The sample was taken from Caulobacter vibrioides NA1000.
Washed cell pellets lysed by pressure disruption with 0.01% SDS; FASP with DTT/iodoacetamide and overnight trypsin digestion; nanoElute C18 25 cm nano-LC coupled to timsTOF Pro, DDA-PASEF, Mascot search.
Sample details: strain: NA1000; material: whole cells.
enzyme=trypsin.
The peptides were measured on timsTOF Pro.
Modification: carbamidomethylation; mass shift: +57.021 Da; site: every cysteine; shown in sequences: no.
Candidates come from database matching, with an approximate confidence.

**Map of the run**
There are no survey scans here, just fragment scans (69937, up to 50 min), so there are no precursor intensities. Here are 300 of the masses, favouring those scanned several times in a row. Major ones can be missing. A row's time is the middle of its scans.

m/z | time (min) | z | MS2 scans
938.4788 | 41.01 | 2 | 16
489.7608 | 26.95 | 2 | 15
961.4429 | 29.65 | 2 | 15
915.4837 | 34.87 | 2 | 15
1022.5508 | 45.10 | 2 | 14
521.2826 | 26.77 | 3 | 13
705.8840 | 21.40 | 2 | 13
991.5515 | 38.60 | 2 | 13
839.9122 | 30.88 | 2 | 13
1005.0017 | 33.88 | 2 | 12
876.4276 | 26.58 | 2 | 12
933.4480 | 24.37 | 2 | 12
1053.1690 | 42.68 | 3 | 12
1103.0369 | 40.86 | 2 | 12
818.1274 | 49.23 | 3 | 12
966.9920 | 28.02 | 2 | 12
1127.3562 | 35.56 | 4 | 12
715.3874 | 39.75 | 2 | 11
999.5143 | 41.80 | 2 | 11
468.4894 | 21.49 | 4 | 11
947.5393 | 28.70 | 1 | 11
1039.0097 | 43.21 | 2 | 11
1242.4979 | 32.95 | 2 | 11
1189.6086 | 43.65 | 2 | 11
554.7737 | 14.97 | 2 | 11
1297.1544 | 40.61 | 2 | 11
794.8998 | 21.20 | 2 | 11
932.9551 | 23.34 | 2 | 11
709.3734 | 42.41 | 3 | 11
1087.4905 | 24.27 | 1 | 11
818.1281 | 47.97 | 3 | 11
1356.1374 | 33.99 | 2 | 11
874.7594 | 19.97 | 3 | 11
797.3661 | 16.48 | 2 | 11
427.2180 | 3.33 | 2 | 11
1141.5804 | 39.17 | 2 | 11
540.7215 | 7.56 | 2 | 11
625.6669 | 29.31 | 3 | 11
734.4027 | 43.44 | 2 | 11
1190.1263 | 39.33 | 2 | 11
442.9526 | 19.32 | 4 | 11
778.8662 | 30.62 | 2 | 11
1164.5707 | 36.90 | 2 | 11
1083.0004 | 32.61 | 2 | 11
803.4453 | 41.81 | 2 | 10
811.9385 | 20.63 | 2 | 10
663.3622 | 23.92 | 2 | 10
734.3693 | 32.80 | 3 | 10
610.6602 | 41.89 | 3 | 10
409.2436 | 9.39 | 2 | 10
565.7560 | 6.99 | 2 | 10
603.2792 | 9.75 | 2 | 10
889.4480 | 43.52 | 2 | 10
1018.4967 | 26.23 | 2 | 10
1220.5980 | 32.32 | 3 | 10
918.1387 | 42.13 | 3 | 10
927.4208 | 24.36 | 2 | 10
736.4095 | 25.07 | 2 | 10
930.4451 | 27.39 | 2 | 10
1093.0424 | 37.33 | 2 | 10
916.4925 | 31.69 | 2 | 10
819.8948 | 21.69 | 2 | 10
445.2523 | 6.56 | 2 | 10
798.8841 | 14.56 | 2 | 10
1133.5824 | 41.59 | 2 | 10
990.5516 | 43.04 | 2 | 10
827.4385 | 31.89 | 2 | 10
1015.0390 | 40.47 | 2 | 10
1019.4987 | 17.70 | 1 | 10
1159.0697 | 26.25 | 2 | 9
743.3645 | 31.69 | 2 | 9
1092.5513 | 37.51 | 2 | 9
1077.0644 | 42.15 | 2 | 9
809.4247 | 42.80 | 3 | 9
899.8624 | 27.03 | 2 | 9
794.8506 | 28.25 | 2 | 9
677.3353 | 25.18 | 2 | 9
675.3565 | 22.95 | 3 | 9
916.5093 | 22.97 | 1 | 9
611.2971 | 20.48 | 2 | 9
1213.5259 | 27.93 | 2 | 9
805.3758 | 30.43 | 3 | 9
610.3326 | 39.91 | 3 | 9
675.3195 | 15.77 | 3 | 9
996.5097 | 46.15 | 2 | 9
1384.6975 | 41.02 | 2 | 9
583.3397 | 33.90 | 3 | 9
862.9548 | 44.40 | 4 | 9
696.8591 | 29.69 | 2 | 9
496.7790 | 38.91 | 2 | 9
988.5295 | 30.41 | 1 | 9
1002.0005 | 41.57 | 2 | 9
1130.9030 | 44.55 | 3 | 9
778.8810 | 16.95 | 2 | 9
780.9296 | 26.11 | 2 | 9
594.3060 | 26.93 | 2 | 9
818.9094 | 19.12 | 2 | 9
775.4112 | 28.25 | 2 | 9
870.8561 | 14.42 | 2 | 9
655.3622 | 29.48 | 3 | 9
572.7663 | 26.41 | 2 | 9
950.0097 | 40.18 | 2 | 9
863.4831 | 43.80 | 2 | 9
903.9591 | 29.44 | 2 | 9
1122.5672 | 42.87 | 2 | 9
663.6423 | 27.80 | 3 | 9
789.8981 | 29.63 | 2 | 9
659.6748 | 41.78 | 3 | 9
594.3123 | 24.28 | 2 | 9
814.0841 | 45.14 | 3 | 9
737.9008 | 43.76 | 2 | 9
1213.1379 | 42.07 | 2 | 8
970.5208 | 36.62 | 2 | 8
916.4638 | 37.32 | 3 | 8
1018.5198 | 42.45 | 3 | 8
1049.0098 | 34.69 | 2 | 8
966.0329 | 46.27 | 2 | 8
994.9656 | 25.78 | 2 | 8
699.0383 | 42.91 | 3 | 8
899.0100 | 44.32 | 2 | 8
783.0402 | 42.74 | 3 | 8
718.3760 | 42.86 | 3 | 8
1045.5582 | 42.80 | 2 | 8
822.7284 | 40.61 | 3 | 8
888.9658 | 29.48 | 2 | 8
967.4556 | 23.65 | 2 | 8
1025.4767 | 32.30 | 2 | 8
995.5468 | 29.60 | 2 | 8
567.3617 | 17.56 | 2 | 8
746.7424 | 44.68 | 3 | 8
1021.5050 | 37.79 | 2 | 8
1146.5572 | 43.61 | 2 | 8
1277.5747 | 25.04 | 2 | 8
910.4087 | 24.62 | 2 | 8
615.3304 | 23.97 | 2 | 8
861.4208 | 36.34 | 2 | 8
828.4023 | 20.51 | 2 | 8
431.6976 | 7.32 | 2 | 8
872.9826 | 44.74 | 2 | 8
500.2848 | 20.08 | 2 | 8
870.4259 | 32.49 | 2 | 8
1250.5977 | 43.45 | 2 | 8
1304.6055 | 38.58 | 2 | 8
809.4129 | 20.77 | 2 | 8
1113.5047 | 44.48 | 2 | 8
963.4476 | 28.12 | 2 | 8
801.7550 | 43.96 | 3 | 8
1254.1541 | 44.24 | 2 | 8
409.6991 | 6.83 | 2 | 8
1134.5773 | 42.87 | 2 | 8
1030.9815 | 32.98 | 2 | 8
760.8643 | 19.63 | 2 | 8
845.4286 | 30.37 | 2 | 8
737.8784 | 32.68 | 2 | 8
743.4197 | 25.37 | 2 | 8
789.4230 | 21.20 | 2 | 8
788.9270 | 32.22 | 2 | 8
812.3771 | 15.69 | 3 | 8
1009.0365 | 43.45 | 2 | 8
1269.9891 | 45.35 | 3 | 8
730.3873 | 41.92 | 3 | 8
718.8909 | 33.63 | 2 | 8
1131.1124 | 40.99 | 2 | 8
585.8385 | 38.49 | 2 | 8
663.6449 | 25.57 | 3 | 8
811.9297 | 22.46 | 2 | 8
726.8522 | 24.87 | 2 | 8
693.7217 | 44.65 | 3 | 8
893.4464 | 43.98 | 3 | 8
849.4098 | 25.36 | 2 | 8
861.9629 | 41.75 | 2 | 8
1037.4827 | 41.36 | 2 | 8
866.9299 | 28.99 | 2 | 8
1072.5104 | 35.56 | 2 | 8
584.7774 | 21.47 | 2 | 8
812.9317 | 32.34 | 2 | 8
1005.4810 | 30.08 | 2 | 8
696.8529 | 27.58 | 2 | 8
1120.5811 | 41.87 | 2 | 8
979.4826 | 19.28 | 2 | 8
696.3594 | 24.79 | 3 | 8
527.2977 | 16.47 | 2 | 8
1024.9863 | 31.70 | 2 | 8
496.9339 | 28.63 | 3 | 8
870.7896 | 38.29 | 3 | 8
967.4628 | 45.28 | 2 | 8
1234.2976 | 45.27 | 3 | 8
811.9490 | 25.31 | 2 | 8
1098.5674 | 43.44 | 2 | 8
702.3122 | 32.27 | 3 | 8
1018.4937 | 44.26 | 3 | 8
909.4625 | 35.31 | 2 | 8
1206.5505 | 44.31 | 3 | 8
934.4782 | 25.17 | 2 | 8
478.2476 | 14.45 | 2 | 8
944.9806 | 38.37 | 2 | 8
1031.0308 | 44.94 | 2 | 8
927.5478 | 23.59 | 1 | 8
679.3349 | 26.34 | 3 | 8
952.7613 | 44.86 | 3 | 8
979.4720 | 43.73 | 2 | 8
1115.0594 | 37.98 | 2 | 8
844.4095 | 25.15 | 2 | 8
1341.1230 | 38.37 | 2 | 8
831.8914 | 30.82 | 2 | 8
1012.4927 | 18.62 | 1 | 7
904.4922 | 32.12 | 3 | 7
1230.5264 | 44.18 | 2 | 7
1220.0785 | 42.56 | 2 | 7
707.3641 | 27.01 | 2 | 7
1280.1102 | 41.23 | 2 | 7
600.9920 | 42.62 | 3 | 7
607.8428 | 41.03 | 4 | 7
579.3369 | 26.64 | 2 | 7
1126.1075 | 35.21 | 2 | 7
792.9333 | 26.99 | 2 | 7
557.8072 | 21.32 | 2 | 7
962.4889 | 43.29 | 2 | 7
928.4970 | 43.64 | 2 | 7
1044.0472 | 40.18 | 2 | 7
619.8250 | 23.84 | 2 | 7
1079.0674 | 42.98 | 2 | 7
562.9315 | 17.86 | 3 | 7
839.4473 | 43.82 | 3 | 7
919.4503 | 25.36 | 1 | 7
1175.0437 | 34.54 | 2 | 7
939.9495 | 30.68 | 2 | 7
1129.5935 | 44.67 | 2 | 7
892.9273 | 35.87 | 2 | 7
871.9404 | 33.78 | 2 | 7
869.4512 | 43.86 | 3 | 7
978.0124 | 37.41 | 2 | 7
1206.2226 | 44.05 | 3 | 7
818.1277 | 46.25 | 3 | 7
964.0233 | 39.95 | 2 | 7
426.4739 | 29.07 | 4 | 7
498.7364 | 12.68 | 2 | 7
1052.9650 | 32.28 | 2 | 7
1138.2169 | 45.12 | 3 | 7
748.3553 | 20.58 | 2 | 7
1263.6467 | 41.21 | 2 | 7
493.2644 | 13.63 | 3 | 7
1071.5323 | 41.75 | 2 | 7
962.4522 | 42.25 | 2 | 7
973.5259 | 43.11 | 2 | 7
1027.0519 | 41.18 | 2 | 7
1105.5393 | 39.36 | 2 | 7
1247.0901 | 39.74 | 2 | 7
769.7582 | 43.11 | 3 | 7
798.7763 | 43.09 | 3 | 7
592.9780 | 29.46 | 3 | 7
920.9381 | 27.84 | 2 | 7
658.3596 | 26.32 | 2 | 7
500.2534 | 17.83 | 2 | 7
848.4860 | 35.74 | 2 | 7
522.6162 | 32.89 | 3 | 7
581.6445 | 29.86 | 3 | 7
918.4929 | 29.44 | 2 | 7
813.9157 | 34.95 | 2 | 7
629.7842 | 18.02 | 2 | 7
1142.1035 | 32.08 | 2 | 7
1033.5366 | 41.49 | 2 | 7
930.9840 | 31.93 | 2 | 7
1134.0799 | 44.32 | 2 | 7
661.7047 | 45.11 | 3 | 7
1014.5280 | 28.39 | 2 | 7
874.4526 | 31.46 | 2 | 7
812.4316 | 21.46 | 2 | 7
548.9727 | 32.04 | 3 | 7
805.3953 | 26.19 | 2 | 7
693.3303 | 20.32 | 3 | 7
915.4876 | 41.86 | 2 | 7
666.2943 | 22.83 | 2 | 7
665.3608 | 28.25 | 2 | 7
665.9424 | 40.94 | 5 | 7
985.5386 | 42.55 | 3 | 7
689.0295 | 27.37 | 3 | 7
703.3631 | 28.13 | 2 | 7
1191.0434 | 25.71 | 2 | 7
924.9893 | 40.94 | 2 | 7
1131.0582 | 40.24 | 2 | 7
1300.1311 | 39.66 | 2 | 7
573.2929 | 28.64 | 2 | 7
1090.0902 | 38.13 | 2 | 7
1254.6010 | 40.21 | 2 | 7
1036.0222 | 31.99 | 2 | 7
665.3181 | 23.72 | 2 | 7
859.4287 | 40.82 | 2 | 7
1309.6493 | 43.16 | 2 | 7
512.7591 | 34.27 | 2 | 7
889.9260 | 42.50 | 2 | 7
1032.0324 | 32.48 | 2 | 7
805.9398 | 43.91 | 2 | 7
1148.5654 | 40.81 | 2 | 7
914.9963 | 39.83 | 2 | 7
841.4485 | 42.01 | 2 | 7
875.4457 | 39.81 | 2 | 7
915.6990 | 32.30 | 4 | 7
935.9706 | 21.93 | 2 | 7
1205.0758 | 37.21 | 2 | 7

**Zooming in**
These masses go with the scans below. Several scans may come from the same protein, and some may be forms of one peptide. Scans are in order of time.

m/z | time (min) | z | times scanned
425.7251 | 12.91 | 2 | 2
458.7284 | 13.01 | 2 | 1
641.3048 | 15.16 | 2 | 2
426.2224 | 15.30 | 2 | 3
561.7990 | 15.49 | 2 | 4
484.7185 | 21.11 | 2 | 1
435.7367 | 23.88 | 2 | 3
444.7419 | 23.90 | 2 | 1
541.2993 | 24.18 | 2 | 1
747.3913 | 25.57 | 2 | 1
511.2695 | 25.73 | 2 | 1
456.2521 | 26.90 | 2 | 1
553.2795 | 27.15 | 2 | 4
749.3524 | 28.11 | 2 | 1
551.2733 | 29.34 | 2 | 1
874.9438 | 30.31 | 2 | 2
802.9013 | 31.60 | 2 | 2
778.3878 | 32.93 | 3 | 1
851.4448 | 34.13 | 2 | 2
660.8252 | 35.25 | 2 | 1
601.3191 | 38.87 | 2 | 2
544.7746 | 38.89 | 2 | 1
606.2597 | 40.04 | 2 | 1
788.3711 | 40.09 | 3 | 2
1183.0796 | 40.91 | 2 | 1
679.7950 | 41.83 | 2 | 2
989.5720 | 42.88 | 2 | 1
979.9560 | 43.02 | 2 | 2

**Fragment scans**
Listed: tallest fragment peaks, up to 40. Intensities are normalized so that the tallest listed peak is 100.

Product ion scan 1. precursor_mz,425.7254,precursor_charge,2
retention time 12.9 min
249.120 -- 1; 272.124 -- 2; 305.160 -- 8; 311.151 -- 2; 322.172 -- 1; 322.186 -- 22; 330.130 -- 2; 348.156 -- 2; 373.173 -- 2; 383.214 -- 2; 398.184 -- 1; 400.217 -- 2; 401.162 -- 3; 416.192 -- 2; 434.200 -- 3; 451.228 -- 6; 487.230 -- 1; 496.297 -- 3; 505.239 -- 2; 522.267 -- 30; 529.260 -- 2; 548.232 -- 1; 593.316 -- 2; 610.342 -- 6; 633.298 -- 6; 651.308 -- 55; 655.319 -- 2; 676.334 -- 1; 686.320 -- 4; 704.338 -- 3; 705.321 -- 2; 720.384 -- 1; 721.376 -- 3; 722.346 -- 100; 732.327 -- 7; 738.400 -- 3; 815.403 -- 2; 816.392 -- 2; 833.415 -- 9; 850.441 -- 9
Proposed peptide: KAEAEFR, probability 99%
From: Membrane protein insertase YidC (yidC, B8H1E8)
Annotated peaks:
* 272.124 = AEA internal
* 305.160 = y2-17
* 322.186 = y2
* 330.130 = EAE internal
* 348.156 = AEF internal
* 400.217 = b4
* 401.162 = AEAE internal
* 434.200 = y3-17
* 451.228 = y3
* 505.239 = y4-17
* 522.267 = y4
* 529.260 = b5
* 633.298 = y5-18
* 651.308 = y5
* 676.334 = b6
* 704.338 = y6-18
* 705.321 = y6-17
* 722.346 = y6
* 850.441 = prec
Probable co-eluting peptide: IQNLHAR [z=2] - y3 383.214, y4 496.297, y5 610.342, y6 738.400

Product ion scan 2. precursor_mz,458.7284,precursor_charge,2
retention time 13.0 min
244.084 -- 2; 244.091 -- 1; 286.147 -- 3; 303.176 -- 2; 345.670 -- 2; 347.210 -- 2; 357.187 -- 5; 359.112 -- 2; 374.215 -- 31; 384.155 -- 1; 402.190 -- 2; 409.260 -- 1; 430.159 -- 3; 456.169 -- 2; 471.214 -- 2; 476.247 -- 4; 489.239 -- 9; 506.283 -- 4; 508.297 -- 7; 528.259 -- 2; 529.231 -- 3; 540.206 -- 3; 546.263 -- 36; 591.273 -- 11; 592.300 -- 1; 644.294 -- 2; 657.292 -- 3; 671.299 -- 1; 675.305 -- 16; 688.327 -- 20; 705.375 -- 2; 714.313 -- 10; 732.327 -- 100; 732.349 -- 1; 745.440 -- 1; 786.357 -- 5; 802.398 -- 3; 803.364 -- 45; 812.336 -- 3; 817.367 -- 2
Proposed peptide: LAGEGDAGAR, probability 99%
From: Chaperone protein DnaJ (dnaJ, P22305)
Annotated peaks:
* 244.091 = GEG internal
* 286.147 = y3-17
* 303.176 = y3
* 357.187 = y4-17
* 374.215 = y4
* 402.190 = y9(2+)
* 489.239 = y5
* 529.231 = y6-17
* 546.263 = y6
* 657.292 = y7-18
* 671.299 = b8
* 675.305 = y7
* 714.313 = y8-18
* 732.327 = y8
* 803.364 = y9

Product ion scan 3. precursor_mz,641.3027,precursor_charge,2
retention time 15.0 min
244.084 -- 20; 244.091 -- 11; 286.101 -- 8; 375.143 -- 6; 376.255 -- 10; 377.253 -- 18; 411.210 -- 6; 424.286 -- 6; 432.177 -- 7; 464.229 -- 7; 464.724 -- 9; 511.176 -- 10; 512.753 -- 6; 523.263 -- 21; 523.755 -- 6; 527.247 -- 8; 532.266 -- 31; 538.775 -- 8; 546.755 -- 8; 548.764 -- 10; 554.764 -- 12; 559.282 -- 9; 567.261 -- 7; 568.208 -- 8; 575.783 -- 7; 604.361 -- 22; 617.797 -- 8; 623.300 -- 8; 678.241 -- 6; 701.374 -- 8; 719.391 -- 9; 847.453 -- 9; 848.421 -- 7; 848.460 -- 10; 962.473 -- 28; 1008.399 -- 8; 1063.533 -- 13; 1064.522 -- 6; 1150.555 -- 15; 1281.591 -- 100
Proposed peptide: MSTDQDLDTKK, probability 99%
From: Oxygen-dependent coproporphyrinogen-III oxidase (hemF, B8GZX1)
Annotated peaks:
* 376.255 = y3
* 523.263 = y9-18(2+)
* 523.755 = y9-17(2+)
* 532.266 = y9(2+)
* 567.261 = y10-17(2+)
* 575.783 = y10(2+)
* 604.361 = y5
* 678.241 = b6
* 701.374 = y6-18
* 719.391 = y6
* 847.453 = y7
* 962.473 = y8
* 1063.533 = y9
* 1150.555 = y10
* 1281.591 = prec

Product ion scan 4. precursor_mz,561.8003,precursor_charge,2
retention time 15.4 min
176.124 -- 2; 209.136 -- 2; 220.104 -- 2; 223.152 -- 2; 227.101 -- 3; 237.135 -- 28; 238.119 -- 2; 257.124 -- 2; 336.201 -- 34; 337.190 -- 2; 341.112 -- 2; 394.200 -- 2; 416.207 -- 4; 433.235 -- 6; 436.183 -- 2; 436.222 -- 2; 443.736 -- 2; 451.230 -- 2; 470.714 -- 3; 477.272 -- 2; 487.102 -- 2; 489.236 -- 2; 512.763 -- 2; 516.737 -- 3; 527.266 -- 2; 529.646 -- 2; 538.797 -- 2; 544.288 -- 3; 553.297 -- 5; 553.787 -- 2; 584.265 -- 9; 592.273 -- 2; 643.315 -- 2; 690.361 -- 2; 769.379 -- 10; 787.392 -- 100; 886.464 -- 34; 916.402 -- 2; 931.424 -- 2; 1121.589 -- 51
Proposed peptide: VHVPEGAQTGK, probability 90%
From: Chaperone protein DnaJ (dnaJ, P22305)
Annotated peaks:
* 209.136 = a2
* 227.101 = PE internal
* 237.135 = b2
* 257.124 = GAQ internal
* 336.201 = b3
* 394.200 = y8(2+)
* 416.207 = y4-17
* 433.235 = y4
* 443.736 = y9(2+)
* 451.230 = b9-18(2+)
* 544.288 = b5-18
* 584.265 = PEGAQT internal
* 690.361 = b7
* 769.379 = y8-18
* 787.392 = y8
* 886.464 = y9

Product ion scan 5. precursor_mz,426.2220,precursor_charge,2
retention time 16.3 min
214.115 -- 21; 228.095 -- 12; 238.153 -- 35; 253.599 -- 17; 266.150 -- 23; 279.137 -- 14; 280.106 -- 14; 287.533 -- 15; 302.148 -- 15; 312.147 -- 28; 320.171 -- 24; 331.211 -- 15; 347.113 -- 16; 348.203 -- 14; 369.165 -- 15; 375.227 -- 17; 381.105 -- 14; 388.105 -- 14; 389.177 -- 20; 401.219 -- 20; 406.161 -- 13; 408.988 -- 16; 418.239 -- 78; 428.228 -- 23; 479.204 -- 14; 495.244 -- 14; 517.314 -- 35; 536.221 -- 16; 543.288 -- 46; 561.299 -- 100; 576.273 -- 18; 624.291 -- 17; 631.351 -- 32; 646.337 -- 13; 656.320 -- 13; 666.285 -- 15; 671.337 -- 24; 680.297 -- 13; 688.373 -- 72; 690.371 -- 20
Proposed peptide: YGNVVGSR, probability 99%
From: UDP-N-acetylglucosamine 4,6-dehydratase (CCNA_00233, A0A0H3C4S3)
Annotated peaks:
* 302.148 = y3-17
* 401.219 = y4-17
* 418.239 = y4
* 517.314 = y5
* 631.351 = y6
* 671.337 = y7-17
* 688.373 = y7

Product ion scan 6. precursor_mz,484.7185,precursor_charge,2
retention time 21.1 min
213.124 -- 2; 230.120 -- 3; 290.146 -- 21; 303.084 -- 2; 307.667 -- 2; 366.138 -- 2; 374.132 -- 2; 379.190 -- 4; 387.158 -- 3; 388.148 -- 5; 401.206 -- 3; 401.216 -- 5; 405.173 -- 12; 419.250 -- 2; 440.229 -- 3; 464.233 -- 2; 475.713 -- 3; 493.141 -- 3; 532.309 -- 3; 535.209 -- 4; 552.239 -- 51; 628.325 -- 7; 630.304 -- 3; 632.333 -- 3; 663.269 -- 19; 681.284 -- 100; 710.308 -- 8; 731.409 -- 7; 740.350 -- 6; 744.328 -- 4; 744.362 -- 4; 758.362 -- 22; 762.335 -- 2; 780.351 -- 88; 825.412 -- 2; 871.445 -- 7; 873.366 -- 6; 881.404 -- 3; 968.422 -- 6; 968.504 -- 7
Proposed peptide: STVEFDDR, probability 99%
From: UDP-N-acetylglucosamine 4,6-dehydratase (CCNA_00233, A0A0H3C4S3)
Annotated peaks:
* 290.146 = y2
* 387.158 = y3-18
* 388.148 = y3-17
* 405.173 = y3
* 475.713 = prec-18(2+)
* 535.209 = y4-17
* 552.239 = y4
* 663.269 = y5-18
* 681.284 = y5
* 762.335 = y6-18
* 780.351 = y6
* 881.404 = y7

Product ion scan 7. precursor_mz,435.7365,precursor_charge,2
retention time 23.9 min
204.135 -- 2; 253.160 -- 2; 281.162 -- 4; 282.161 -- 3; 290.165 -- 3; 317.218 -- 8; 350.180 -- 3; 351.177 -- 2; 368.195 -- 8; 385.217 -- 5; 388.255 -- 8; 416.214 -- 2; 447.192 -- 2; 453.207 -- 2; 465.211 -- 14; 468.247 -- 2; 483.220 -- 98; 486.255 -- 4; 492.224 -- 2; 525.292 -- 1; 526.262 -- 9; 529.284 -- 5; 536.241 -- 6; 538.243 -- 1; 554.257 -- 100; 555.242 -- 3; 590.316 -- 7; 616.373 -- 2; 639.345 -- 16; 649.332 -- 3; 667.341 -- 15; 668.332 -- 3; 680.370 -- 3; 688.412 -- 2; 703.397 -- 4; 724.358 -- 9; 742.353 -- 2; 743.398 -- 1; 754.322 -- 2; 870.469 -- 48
Proposed peptide: no reliable match

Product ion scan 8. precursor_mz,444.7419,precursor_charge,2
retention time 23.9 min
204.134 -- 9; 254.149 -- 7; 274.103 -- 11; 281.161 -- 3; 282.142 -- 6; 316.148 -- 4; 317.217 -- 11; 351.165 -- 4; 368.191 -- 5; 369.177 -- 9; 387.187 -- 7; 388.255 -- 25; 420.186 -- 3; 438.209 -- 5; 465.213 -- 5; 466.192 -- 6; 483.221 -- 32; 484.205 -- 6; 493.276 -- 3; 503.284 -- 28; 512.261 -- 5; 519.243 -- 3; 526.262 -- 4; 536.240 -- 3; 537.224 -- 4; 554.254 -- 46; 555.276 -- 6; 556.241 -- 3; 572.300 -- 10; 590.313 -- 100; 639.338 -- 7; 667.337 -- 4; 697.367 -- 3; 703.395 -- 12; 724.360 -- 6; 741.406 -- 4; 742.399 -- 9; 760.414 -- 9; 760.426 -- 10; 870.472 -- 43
Proposed peptide: QGISDALGK, probability 99%
From: Membrane protein insertase YidC (yidC, B8H1E8)
Annotated peaks:
* 204.134 = y2
* 274.103 = SDA internal
* 281.161 = b3-18
* 282.142 = b3-17
* 316.148 = ISD internal
* 317.217 = y3
* 368.191 = b4-18
* 369.177 = b4-17
* 387.187 = ISDA internal
* 388.255 = y4
* 483.221 = b5-18
* 484.205 = b5-17
* 503.284 = y5
* 554.254 = b6-18
* 572.300 = y6-18
* 590.313 = y6
* 667.337 = b7-18
* 703.395 = y7
* 724.360 = b8-18
* 742.399 = y8-18
* 760.414 = y8

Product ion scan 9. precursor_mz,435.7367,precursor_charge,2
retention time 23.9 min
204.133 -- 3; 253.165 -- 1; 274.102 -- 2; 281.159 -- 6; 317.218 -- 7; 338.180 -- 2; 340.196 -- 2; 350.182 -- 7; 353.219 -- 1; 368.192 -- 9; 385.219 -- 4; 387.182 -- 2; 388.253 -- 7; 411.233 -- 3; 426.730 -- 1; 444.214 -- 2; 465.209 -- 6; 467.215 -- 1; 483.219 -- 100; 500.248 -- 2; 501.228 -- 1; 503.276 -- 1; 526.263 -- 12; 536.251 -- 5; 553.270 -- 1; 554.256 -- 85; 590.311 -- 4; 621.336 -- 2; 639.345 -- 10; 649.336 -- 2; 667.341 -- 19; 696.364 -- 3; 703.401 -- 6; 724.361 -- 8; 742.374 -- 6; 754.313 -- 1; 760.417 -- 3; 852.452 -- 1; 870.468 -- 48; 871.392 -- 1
Proposed peptide: unassigned

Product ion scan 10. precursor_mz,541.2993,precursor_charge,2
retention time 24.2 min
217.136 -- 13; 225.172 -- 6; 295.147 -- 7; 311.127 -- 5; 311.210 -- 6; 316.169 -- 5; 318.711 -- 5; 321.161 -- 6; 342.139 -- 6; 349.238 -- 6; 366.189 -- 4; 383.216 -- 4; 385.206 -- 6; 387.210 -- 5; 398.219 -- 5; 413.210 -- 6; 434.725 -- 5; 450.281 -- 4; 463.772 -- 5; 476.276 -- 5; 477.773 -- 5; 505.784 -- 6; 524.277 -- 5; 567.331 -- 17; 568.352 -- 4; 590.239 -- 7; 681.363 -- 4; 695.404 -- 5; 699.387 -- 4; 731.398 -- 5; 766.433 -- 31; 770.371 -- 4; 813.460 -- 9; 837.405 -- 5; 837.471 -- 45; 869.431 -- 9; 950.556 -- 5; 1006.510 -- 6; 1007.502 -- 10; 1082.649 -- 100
Proposed peptide: MIAAQALAHR, probability 99%
From: Ribonuclease VapC (vapC, A0A0H3C4B2)
Annotated peaks:
* 217.136 = a2
* 316.169 = b3
* 366.189 = y3-17
* 383.216 = y3
* 387.210 = b4
* 699.387 = b7
* 766.433 = y7
* 837.471 = y8
* 950.556 = y9

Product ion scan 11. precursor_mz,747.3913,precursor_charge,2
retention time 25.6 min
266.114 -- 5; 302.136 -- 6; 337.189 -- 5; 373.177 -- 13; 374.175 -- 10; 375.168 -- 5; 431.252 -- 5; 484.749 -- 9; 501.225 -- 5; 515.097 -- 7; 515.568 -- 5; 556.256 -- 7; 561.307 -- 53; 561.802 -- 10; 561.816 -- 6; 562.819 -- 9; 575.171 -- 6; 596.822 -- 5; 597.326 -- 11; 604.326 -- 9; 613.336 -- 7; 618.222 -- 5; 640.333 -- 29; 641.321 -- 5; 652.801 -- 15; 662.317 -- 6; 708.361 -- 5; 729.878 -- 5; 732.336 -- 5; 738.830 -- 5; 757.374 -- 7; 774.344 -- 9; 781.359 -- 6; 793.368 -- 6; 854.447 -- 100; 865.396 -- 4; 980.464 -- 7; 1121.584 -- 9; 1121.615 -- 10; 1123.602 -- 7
Proposed peptide: TAEAPGIPAANAPASR, probability 60%
From: TonB-dependent receptor (CCNA_03096, A0A0H3CC95), if the peptide is right
Annotated peaks:
* 302.136 = b3
* 373.177 = b4
* 561.307 = y12(2+)
* 596.822 = y13(2+)
* 640.333 = b7
* 854.447 = y9
* 1121.615 = y12

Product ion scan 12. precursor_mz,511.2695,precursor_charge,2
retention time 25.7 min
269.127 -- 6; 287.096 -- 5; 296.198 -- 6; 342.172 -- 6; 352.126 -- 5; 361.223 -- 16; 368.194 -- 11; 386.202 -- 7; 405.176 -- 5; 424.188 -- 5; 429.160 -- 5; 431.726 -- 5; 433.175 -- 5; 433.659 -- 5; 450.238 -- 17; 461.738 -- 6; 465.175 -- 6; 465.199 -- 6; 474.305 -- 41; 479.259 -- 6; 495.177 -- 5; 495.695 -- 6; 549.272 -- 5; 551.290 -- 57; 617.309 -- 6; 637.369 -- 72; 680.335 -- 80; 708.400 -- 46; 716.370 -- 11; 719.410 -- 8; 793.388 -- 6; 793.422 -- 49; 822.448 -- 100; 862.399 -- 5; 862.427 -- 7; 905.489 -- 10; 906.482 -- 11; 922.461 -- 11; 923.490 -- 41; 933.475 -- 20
Proposed peptide: VELEGGVYR, probability 98%
From: Ribonuclease VapC (vapC, A0A0H3C4B2)
Annotated peaks:
* 461.738 = y8(2+)
* 551.290 = y5
* 680.335 = y6
* 793.422 = y7
* 922.461 = y8
Probable co-eluting peptide: VTNAYISVR [z=2] - b4 386.202, y4 474.305, y5 637.369, y6 708.400, y7 822.448, y8 923.490

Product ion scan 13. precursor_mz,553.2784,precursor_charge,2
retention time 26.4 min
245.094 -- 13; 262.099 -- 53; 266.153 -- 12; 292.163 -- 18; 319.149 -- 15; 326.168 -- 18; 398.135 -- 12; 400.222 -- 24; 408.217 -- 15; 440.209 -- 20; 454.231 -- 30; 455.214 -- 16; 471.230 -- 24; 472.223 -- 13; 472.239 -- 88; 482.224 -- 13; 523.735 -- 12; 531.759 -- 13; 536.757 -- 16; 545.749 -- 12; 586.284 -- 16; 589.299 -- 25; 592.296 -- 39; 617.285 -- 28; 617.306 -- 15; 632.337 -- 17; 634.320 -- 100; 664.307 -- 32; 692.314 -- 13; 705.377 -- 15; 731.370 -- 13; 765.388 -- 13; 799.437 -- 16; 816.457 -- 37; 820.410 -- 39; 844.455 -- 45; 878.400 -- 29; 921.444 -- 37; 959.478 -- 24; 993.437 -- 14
Proposed peptide: YKVENPIDQ, probability 99%
From: Membrane protein insertase YidC (yidC, B8H1E8)
Annotated peaks:
* 262.099 = y2
* 292.163 = b2
* 326.168 = PID internal
* 454.231 = y4-18
* 455.214 = y4-17
* 472.239 = y4
* 586.284 = y5
* 617.285 = b5-17
* 634.320 = b5
* 731.370 = b6
* 816.457 = a7
* 844.455 = b7
* 959.478 = b8

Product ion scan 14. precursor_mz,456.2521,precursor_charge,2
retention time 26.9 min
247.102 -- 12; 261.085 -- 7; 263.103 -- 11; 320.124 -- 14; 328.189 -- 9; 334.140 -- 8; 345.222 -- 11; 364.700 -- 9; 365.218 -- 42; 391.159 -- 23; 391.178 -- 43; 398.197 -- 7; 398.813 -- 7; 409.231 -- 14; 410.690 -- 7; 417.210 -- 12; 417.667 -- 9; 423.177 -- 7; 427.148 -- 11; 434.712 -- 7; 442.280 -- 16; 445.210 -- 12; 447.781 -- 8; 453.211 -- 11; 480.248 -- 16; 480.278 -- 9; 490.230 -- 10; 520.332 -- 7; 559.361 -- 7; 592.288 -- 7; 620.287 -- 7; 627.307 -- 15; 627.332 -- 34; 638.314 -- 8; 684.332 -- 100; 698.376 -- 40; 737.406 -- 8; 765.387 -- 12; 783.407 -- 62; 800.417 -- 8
Proposed peptide: KVGFDAFK, probability 99%
From: TonB-dependent receptor (CCNA_03096, A0A0H3CC95)
Annotated peaks:
* 320.124 = GFD internal
* 334.140 = FDA internal
* 365.218 = y3
* 391.159 = GFDA internal
* 480.248 = y4
* 627.307 = y5
* 684.332 = y6
* 765.387 = b7
* 783.407 = y7

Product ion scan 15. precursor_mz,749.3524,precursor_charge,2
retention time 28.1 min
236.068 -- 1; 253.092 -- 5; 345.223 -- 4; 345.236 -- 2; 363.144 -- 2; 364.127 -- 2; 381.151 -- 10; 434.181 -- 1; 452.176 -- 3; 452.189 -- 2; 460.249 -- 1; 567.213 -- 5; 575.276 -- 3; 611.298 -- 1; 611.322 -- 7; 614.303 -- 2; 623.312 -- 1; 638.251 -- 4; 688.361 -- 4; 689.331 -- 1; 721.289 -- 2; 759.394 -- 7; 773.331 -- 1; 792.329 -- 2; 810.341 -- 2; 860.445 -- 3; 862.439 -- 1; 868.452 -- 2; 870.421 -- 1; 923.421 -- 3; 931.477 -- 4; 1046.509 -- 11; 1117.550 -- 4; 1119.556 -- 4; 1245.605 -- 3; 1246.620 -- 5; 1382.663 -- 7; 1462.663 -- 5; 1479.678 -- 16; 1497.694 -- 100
Proposed peptide: DHQADATALDDLGR, probability 99%
From: Na(+)/H(+) antiporter NhaA (nhaA, Q9AAZ2)
Annotated peaks:
* 253.092 = b2
* 345.223 = y3
* 363.144 = b3-18
* 364.127 = b3-17
* 381.151 = b3
* 434.181 = b4-18
* 452.189 = b4
* 460.249 = y4
* 567.213 = b5
* 575.276 = y5
* 614.303 = y12-18(2+)
* 623.312 = y12(2+)
* 638.251 = b6
* 688.361 = y6
* 721.289 = b7-18
* 759.394 = y7
* 792.329 = b8-18
* 810.341 = b8
* 860.445 = y8
* 923.421 = b9
* 931.477 = y9
* 1046.509 = y10
* 1117.550 = y11
* 1245.605 = y12
* 1382.663 = y13
* 1497.694 = prec

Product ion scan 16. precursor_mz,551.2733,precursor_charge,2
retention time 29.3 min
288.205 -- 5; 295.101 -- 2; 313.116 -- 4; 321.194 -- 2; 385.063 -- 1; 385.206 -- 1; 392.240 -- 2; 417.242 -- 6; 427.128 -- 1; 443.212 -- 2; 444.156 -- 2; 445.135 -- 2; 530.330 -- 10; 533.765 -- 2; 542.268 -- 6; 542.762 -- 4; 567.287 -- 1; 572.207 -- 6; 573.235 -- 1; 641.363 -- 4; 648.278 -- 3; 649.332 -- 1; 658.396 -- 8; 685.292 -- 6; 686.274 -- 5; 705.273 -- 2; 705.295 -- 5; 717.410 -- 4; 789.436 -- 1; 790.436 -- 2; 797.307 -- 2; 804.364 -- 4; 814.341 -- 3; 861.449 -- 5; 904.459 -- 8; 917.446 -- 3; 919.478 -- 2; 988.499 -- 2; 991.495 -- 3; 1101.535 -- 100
Proposed peptide: QS[Dehydrated]DMQIELR, probability 75%
From: UDP-N-acetylglucosamine 4,6-dehydratase (CCNA_00233, A0A0H3C4S3), if the peptide is right
Annotated peaks:
* 288.205 = y2
* 295.101 = b3-18
* 313.116 = b3
* 417.242 = y3
* 427.128 = b4-17
* 444.156 = b4
* 530.330 = y4
* 542.268 = prec-18(2+)
* 542.762 = prec-17(2+)
* 572.207 = b5
* 641.363 = y5-17
* 658.396 = y5
* 685.292 = b6
* 789.436 = y6
* 797.307 = b7-17
* 814.341 = b7
* 904.459 = y7
* 1101.535 = prec

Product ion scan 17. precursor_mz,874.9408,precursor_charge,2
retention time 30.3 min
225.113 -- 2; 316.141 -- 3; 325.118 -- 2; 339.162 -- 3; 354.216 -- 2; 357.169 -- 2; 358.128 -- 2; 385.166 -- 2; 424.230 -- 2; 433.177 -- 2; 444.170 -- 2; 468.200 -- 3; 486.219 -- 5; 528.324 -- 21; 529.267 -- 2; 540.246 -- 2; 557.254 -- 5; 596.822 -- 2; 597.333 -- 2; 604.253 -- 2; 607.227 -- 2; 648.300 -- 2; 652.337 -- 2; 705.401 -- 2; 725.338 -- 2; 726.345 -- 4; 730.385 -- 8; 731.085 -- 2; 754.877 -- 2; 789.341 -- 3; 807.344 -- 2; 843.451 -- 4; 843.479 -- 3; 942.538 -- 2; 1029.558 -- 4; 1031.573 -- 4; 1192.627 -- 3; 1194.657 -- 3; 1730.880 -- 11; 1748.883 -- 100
Proposed peptide: EINEAYSVLSDPQKR, probability 99%
From: Chaperone protein DnaJ (dnaJ, P22305)
Annotated peaks:
* 339.162 = b3-18
* 354.216 = PQK internal
* 468.200 = b4-18
* 486.219 = b4
* 528.324 = y4
* 557.254 = b5
* 596.822 = y10(2+)
* 730.385 = y6
* 789.341 = b7-18
* 807.344 = b7
* 843.479 = y7
* 942.538 = y8
* 1029.558 = y9
* 1192.627 = y10
* 1748.883 = prec

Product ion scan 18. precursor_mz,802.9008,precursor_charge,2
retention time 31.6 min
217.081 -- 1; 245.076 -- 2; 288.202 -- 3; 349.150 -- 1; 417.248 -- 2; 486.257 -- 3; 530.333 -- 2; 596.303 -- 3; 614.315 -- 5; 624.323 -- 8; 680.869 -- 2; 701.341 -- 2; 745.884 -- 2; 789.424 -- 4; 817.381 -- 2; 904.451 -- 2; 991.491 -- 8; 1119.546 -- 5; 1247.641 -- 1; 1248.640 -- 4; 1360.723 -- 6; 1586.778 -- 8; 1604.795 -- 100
Proposed peptide: DELKQSDMQIELR, probability 99%
From: UDP-N-acetylglucosamine 4,6-dehydratase (CCNA_00233, A0A0H3C4S3)
Annotated peaks:
* 217.081 = a2
* 245.076 = b2
* 288.202 = y2
* 417.248 = y3
* 486.257 = b4
* 530.333 = y4
* 596.303 = b5-18
* 614.315 = b5
* 624.323 = y10(2+)
* 680.869 = y11(2+)
* 701.341 = b6
* 789.424 = y6
* 904.451 = y7
* 991.491 = y8
* 1119.546 = y9
* 1247.641 = y10
* 1360.723 = y11
* 1604.795 = prec

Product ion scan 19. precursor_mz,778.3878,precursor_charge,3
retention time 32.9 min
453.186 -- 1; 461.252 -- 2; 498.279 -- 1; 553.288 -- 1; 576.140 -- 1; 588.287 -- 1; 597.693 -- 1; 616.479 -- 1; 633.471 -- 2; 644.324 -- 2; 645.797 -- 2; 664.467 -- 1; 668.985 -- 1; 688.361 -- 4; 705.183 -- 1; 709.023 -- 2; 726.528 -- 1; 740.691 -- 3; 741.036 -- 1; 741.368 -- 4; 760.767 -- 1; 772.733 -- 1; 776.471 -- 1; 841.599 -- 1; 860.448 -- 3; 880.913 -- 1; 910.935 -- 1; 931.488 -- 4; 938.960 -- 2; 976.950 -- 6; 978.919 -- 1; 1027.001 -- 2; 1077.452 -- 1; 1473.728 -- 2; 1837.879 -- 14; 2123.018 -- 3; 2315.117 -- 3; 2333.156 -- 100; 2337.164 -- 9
Against scan 15, the neutral mass is about 835.45 Da heavier. Shared peaks include that scan's y6, y8 and y9. Moved by the same mass: that scan's b6 to 1473.728 (b14 here).
Proposed peptide: LPAVDPSRDHQADATALDDLGR, probability 90%
From: Na(+)/H(+) antiporter NhaA (nhaA, Q9AAZ2)
Annotated peaks:
* 644.324 = b12(2+)
* 688.361 = y6
* 740.691 = y21(3+)
* 860.448 = y8
* 910.935 = y17-17(2+)
* 931.488 = y9
* 976.950 = y18(2+)
* 1473.728 = b14
* 1837.879 = y17
* 2123.018 = y20
* 2333.156 = prec

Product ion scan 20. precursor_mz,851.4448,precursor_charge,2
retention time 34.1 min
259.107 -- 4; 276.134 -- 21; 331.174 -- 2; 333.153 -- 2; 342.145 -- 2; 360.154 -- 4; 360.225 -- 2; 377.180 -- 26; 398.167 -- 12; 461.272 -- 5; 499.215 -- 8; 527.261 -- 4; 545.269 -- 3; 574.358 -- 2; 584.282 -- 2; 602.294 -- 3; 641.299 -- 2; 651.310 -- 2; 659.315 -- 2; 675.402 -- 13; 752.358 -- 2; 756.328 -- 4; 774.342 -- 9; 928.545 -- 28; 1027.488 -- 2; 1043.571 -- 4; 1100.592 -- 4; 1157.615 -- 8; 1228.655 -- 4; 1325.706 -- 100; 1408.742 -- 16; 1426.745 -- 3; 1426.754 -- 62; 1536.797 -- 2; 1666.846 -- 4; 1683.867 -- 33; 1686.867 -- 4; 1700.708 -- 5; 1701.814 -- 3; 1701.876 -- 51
Proposed peptide: FQTPAGGDPGVTLTNVK, probability 99%
From: Protein-export membrane protein SecF (secF, A0A0H3C9F6)
Annotated peaks:
* 259.107 = b2-17
* 276.134 = b2
* 360.154 = b3-17
* 360.225 = y3
* 377.180 = b3
* 398.167 = PAGGD internal
* 461.272 = y4
* 527.261 = b5-18
* 545.269 = b5
* 574.358 = y5
* 584.282 = b6-18
* 602.294 = b6
* 641.299 = b7-18
* 659.315 = b7
* 675.402 = y6
* 756.328 = b8-18
* 774.342 = b8
* 928.545 = y9
* 1027.488 = b11
* 1043.571 = y10
* 1100.592 = y11
* 1157.615 = y12
* 1228.655 = y13
* 1325.706 = y14
* 1408.742 = y15-18
* 1426.754 = y15
* 1536.797 = y16-18
* 1701.876 = prec

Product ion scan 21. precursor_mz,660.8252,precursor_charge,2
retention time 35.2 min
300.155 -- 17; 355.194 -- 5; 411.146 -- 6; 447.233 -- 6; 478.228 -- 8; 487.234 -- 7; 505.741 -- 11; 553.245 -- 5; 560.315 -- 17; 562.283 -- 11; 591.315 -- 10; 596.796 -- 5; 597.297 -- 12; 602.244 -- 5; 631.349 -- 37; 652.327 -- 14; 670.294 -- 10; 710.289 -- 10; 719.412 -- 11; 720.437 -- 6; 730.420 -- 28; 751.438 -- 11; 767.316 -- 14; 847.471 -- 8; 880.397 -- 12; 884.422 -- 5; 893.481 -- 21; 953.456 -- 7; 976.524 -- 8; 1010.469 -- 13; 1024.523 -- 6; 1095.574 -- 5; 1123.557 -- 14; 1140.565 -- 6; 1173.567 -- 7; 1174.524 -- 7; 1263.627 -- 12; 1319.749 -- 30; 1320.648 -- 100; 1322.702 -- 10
Proposed peptide: GATDEQKLEMAK, probability 90%
From: Membrane protein insertase YidC (yidC, B8H1E8)
Annotated peaks:
* 478.228 = y4
* 591.315 = y5
* 596.796 = y10(2+)
* 602.244 = b6
* 719.412 = y6
* 847.471 = y7
* 976.524 = y8
* 1174.524 = b11
* 1263.627 = y11
* 1320.648 = prec

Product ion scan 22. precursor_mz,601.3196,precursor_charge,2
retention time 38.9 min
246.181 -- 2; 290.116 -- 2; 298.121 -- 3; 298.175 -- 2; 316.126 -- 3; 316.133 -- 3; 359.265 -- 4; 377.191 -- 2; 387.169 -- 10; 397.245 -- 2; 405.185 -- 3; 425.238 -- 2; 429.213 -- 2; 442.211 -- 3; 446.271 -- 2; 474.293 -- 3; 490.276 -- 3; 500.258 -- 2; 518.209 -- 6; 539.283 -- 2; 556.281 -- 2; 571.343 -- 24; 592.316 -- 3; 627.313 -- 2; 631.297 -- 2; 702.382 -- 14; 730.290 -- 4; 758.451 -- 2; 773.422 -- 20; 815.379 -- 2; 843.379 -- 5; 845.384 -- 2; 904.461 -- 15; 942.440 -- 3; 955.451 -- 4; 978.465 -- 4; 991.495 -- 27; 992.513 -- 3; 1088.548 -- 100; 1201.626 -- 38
Proposed peptide: IPSMAMPDLVK, probability 99%
From: UDP-N-acetylglucosamine 4,6-dehydratase (CCNA_00233, A0A0H3C4S3)
Annotated peaks:
* 246.181 = y2
* 290.116 = SMA internal
* 298.121 = PSM-18 internal
* 298.175 = b3
* 316.133 = PSM internal
* 359.265 = y3
* 387.169 = PSMA internal
* 425.238 = PDLV internal
* 429.213 = b4
* 474.293 = y4
* 500.258 = b5
* 518.209 = PSMAM internal
* 571.343 = y5
* 592.316 = prec-18(2+)
* 631.297 = b6
* 702.382 = y6
* 773.422 = y7
* 815.379 = a8
* 843.379 = b8
* 904.461 = y8
* 991.495 = y9
* 1088.548 = y10
* 1201.626 = prec

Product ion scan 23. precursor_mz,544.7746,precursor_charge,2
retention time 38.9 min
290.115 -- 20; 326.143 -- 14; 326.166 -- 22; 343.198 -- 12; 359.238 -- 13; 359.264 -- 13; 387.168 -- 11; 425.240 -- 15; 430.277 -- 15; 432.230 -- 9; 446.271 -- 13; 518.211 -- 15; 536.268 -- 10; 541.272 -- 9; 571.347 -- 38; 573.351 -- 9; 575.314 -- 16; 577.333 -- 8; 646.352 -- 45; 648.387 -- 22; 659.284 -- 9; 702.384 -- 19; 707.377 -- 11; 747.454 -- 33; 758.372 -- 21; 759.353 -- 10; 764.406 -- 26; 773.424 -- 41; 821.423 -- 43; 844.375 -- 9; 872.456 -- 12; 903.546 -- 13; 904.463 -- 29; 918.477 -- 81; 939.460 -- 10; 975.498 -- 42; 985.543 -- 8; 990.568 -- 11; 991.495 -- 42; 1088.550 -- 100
Against scan 22, this peptide measures about 113.09 Da lighter. Shared peaks include that scan's y3, y5, y6, y7, y8 and y9. Shifted by that mass: that scan's b5 to 387.168 (b4 here), b6 to 518.211 (b5 here).
Proposed peptide: PSMAMPDLVK, probability 99%
From: UDP-N-acetylglucosamine 4,6-dehydratase (CCNA_00233, A0A0H3C4S3)
Annotated peaks:
* 290.115 = SMA internal
* 359.264 = y3
* 387.168 = b4
* 425.240 = PDLV internal
* 518.211 = b5
* 536.268 = prec-17(2+)
* 571.347 = y5
* 702.384 = y6
* 773.424 = y7
* 904.463 = y8
* 991.495 = y9
* 1088.550 = prec

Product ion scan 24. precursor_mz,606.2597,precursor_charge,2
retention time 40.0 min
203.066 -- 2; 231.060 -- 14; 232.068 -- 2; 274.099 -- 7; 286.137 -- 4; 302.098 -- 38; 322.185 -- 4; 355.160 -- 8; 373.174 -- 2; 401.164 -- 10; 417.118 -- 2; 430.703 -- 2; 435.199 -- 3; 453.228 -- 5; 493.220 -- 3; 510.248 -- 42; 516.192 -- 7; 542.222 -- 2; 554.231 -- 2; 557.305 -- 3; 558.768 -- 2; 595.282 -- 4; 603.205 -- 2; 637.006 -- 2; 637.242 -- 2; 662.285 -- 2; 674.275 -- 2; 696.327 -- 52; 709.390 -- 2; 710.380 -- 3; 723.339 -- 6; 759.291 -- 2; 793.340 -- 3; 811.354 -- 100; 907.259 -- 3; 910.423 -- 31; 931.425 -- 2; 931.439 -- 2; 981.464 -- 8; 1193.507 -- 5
Proposed peptide: DDAVDWGMFR, probability 99%
From: Membrane protein insertase YidC (yidC, B8H1E8)
Annotated peaks:
* 203.066 = a2
* 231.060 = b2
* 274.099 = a3
* 286.137 = DAV internal
* 302.098 = b3
* 322.185 = y2
* 373.174 = a4
* 401.164 = b4
* 453.228 = y3
* 493.220 = y4-17
* 510.248 = y4
* 516.192 = b5
* 696.327 = y5
* 759.291 = b7
* 793.340 = y6-18
* 811.354 = y6
* 910.423 = y7
* 981.464 = y8

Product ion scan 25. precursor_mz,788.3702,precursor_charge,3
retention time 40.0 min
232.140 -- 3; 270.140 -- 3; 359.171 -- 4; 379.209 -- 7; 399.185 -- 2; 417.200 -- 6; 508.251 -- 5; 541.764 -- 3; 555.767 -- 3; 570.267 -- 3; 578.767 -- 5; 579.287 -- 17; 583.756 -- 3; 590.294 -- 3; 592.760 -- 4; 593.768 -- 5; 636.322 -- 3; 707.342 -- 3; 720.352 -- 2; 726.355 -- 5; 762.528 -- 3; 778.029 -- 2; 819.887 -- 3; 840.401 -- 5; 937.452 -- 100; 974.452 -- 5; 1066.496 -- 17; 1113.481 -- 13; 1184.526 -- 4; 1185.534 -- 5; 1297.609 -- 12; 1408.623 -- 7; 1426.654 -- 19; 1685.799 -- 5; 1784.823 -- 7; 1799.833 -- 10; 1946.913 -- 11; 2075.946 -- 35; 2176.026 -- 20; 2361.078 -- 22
Against scan 6, the neutral mass is about 1394.67 Da heavier. Shifted by that mass: that scan's y3 to 1799.833 (y15 here), y4 to 1946.913 (y16 here), y5 to 2075.946 (y17 here).
Proposed peptide: STVEFDDRYAIEPNFAEFGR, probability 99%
From: UDP-N-acetylglucosamine 4,6-dehydratase (CCNA_00233, A0A0H3C4S3)
Annotated peaks:
* 232.140 = y2
* 359.171 = PNF internal
* 379.209 = y3
* 399.185 = b4-18
* 417.200 = b4
* 508.251 = y4
* 579.287 = y5
* 583.756 = b10-18(2+)
* 590.294 = y10(2+)
* 592.760 = b10(2+)
* 707.342 = y12(2+)
* 726.355 = y6
* 840.401 = y7
* 937.452 = y8
* 1066.496 = y9
* 1113.481 = b9
* 1184.526 = b10
* 1185.534 = b10 isotope
* 1297.609 = b11
* 1408.623 = b12-18
* 1426.654 = b12
* 1784.823 = b15
* 1799.833 = y15
* 1946.913 = y16
* 2075.946 = y17

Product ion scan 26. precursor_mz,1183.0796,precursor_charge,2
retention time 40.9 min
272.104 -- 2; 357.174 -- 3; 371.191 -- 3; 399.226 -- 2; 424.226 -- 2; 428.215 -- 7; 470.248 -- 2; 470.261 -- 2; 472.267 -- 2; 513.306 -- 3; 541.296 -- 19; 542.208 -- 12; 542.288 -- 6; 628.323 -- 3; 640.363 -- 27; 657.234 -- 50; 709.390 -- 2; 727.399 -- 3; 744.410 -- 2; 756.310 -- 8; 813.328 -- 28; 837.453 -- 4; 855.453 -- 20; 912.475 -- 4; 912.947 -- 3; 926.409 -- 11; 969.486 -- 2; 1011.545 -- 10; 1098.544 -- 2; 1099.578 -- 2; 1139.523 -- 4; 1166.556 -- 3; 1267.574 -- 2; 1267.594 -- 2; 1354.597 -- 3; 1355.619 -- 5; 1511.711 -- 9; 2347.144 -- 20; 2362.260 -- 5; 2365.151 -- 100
Proposed peptide: unknown

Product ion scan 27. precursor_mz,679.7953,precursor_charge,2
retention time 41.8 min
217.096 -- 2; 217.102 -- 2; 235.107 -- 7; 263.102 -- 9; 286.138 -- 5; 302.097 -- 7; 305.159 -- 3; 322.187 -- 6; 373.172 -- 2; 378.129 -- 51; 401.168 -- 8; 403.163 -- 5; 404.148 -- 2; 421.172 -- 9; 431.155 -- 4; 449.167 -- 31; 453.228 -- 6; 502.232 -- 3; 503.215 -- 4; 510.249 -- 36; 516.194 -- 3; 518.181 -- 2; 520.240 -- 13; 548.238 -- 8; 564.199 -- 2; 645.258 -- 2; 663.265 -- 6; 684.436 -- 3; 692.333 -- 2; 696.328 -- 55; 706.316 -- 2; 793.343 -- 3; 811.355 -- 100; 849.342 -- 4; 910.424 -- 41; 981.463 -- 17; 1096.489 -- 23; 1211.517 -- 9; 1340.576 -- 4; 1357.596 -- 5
Against scan 24, the neutral mass is about 147.07 Da heavier. The peaks in common include that scan's y2, y3, y4, y5, y6, y7 and y8. Shifted by that mass: scan 24's b2 to 378.129 (b3 here), b3 to 449.167 (b4 here), b4 to 548.238 (b5 here), b5 to 663.265 (b6 here).
Proposed peptide: FDDAVDWGMFR, probability 99%
From: Membrane protein insertase YidC (yidC, B8H1E8)
Annotated peaks:
* 235.107 = a2
* 263.102 = b2
* 286.138 = DAV internal
* 302.097 = DDA internal
* 305.159 = y2-17
* 322.187 = y2
* 378.129 = b3
* 401.168 = DDAV internal
* 421.172 = a4
* 431.155 = b4-18
* 449.167 = b4
* 453.228 = y3
* 510.249 = y4
* 520.240 = a5
* 548.238 = b5
* 645.258 = b6-18
* 663.265 = b6
* 696.328 = y5
* 793.343 = y6-18
* 811.355 = y6
* 849.342 = b7
* 910.424 = y7
* 981.463 = y8
* 1096.489 = y9
* 1211.517 = y10

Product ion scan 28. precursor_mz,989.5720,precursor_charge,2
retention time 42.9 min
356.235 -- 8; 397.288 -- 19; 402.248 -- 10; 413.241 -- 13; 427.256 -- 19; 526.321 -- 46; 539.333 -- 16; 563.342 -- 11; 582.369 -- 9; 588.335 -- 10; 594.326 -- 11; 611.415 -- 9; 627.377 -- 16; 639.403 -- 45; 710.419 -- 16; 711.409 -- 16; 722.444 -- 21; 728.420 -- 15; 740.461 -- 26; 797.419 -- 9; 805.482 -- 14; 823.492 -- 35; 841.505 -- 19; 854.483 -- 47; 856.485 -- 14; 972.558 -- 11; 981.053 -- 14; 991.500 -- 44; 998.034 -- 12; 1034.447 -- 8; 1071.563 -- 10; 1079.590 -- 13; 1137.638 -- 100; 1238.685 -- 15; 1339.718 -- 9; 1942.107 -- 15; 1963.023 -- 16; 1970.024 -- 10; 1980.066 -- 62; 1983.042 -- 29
Proposed peptide: VAIIEITTPSVPANGIGLGR, probability 90%
From: TonB-dependent receptor (CCNA_03096, A0A0H3CC95)
Annotated peaks:
* 397.288 = b4
* 402.248 = y4
* 413.241 = ITTP internal
* 427.256 = AIIE internal
* 526.321 = b5
* 611.415 = a6
* 639.403 = b6
* 722.444 = b7-18
* 740.461 = b7
* 823.492 = b8-18
* 841.505 = b8
* 854.483 = y9
* 981.053 = prec-17(2+)
* 1137.638 = y12
* 1238.685 = y13
* 1339.718 = y14

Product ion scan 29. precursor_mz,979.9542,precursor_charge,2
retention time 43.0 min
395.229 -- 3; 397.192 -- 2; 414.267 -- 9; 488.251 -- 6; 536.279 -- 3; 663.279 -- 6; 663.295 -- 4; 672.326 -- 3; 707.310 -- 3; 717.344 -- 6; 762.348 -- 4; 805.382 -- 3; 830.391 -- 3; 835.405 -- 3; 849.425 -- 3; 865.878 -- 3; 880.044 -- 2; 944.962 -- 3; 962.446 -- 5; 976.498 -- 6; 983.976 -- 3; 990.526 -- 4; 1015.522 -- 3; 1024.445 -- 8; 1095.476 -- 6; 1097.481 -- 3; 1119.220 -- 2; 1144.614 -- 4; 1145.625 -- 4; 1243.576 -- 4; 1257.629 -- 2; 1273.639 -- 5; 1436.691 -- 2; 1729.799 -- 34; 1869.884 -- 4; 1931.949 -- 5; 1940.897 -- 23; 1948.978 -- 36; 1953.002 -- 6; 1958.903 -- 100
Proposed peptide: QTPIGGYFADFVCEQAR, probability 90%
From: Very-short-patch-repair endonuclease (CCNA_00426, A0A0H3C4M6)
Annotated peaks:
* 536.279 = b6-18
* 663.295 = y5
* 717.344 = b7
* 762.348 = y6
* 1024.445 = y8
* 1095.476 = y9
* 1729.799 = y15
* 1958.903 = prec

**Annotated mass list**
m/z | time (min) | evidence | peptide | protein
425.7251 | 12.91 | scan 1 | KAEAEFR | yidC
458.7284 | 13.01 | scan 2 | LAGEGDAGAR | dnaJ
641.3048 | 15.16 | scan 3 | MSTDQDLDTKK | hemF
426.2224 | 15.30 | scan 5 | YGNVVGSR | UDP-N-acetylglucosamine 4,6-dehydratase (A0A0H3C4S3)
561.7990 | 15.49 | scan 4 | VHVPEGAQTGK | dnaJ
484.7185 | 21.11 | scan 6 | STVEFDDR | UDP-N-acetylglucosamine 4,6-dehydratase (A0A0H3C4S3)
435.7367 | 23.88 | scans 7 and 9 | unassigned | -
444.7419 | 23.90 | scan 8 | QGISDALGK | yidC
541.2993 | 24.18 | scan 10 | MIAAQALAHR | vapC
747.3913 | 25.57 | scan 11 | TAEAPGIPAANAPASR (uncertain) | TonB-dependent receptor (A0A0H3CC95), if the peptide is right
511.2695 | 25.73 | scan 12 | VELEGGVYR | vapC
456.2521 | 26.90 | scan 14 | KVGFDAFK | TonB-dependent receptor (A0A0H3CC95)
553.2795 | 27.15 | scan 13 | YKVENPIDQ | yidC
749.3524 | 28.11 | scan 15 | DHQADATALDDLGR | nhaA
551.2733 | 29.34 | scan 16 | QS[Dehydrated]DMQIELR (uncertain) | UDP-N-acetylglucosamine 4,6-dehydratase (A0A0H3C4S3), if the peptide is right
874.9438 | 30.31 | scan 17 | EINEAYSVLSDPQKR | dnaJ
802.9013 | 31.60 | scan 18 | DELKQSDMQIELR | UDP-N-acetylglucosamine 4,6-dehydratase (A0A0H3C4S3)
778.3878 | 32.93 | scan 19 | LPAVDPSRDHQADATALDDLGR | nhaA
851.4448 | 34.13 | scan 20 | FQTPAGGDPGVTLTNVK | secF
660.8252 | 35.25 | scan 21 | GATDEQKLEMAK | yidC
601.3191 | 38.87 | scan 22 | IPSMAMPDLVK | UDP-N-acetylglucosamine 4,6-dehydratase (A0A0H3C4S3)
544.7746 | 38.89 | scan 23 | PSMAMPDLVK | UDP-N-acetylglucosamine 4,6-dehydratase (A0A0H3C4S3)
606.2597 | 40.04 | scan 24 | DDAVDWGMFR | yidC
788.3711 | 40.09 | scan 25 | STVEFDDRYAIEPNFAEFGR | UDP-N-acetylglucosamine 4,6-dehydratase (A0A0H3C4S3)
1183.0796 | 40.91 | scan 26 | unassigned | -
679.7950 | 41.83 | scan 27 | FDDAVDWGMFR | yidC
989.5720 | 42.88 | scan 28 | VAIIEITTPSVPANGIGLGR | TonB-dependent receptor (A0A0H3CC95)
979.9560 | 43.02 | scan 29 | QTPIGGYFADFVCEQAR | Very-short-patch-repair endonuclease (A0A0H3C4M6)

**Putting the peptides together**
- Scans 1, 8, 13, 21, 24 and 27: 6 peptides of Membrane protein insertase YidC (yidC, B8H1E8). These scans cover residues 33-39, 212-220, 233-244, 358-368 and 594-602 of its 615 residues.
- Scans 2, 4 and 17: 3 peptides of Chaperone protein DnaJ (dnaJ, P22305). These scans cover residues 47-61, 232-241 and 303-313 of its 385 residues.
- Scans 5, 6, 18, 22, 23 and 25: 6 peptides of UDP-N-acetylglucosamine 4,6-dehydratase (CCNA_00233, A0A0H3C4S3). These scans cover residues 48-60, 181-188, 244-254 and 285-304 of its 345 residues. Scan 16 may belong here too.
- Scans 10 and 12: 2 peptides of Ribonuclease VapC (vapC, A0A0H3C4B2). These scans cover residues 39-47 and 97-106 of its 128 residues.
- Scans 14 and 28: 2 peptides of TonB-dependent receptor (CCNA_03096, A0A0H3CC95). These scans cover residues 228-235 and 797-816 of its 831 residues. Scan 11 may belong here too.
- Scans 15 and 19: 2 peptides of Na(+)/H(+) antiporter NhaA (nhaA, Q9AAZ2). These scans cover residues 388-409 of its 413 residues.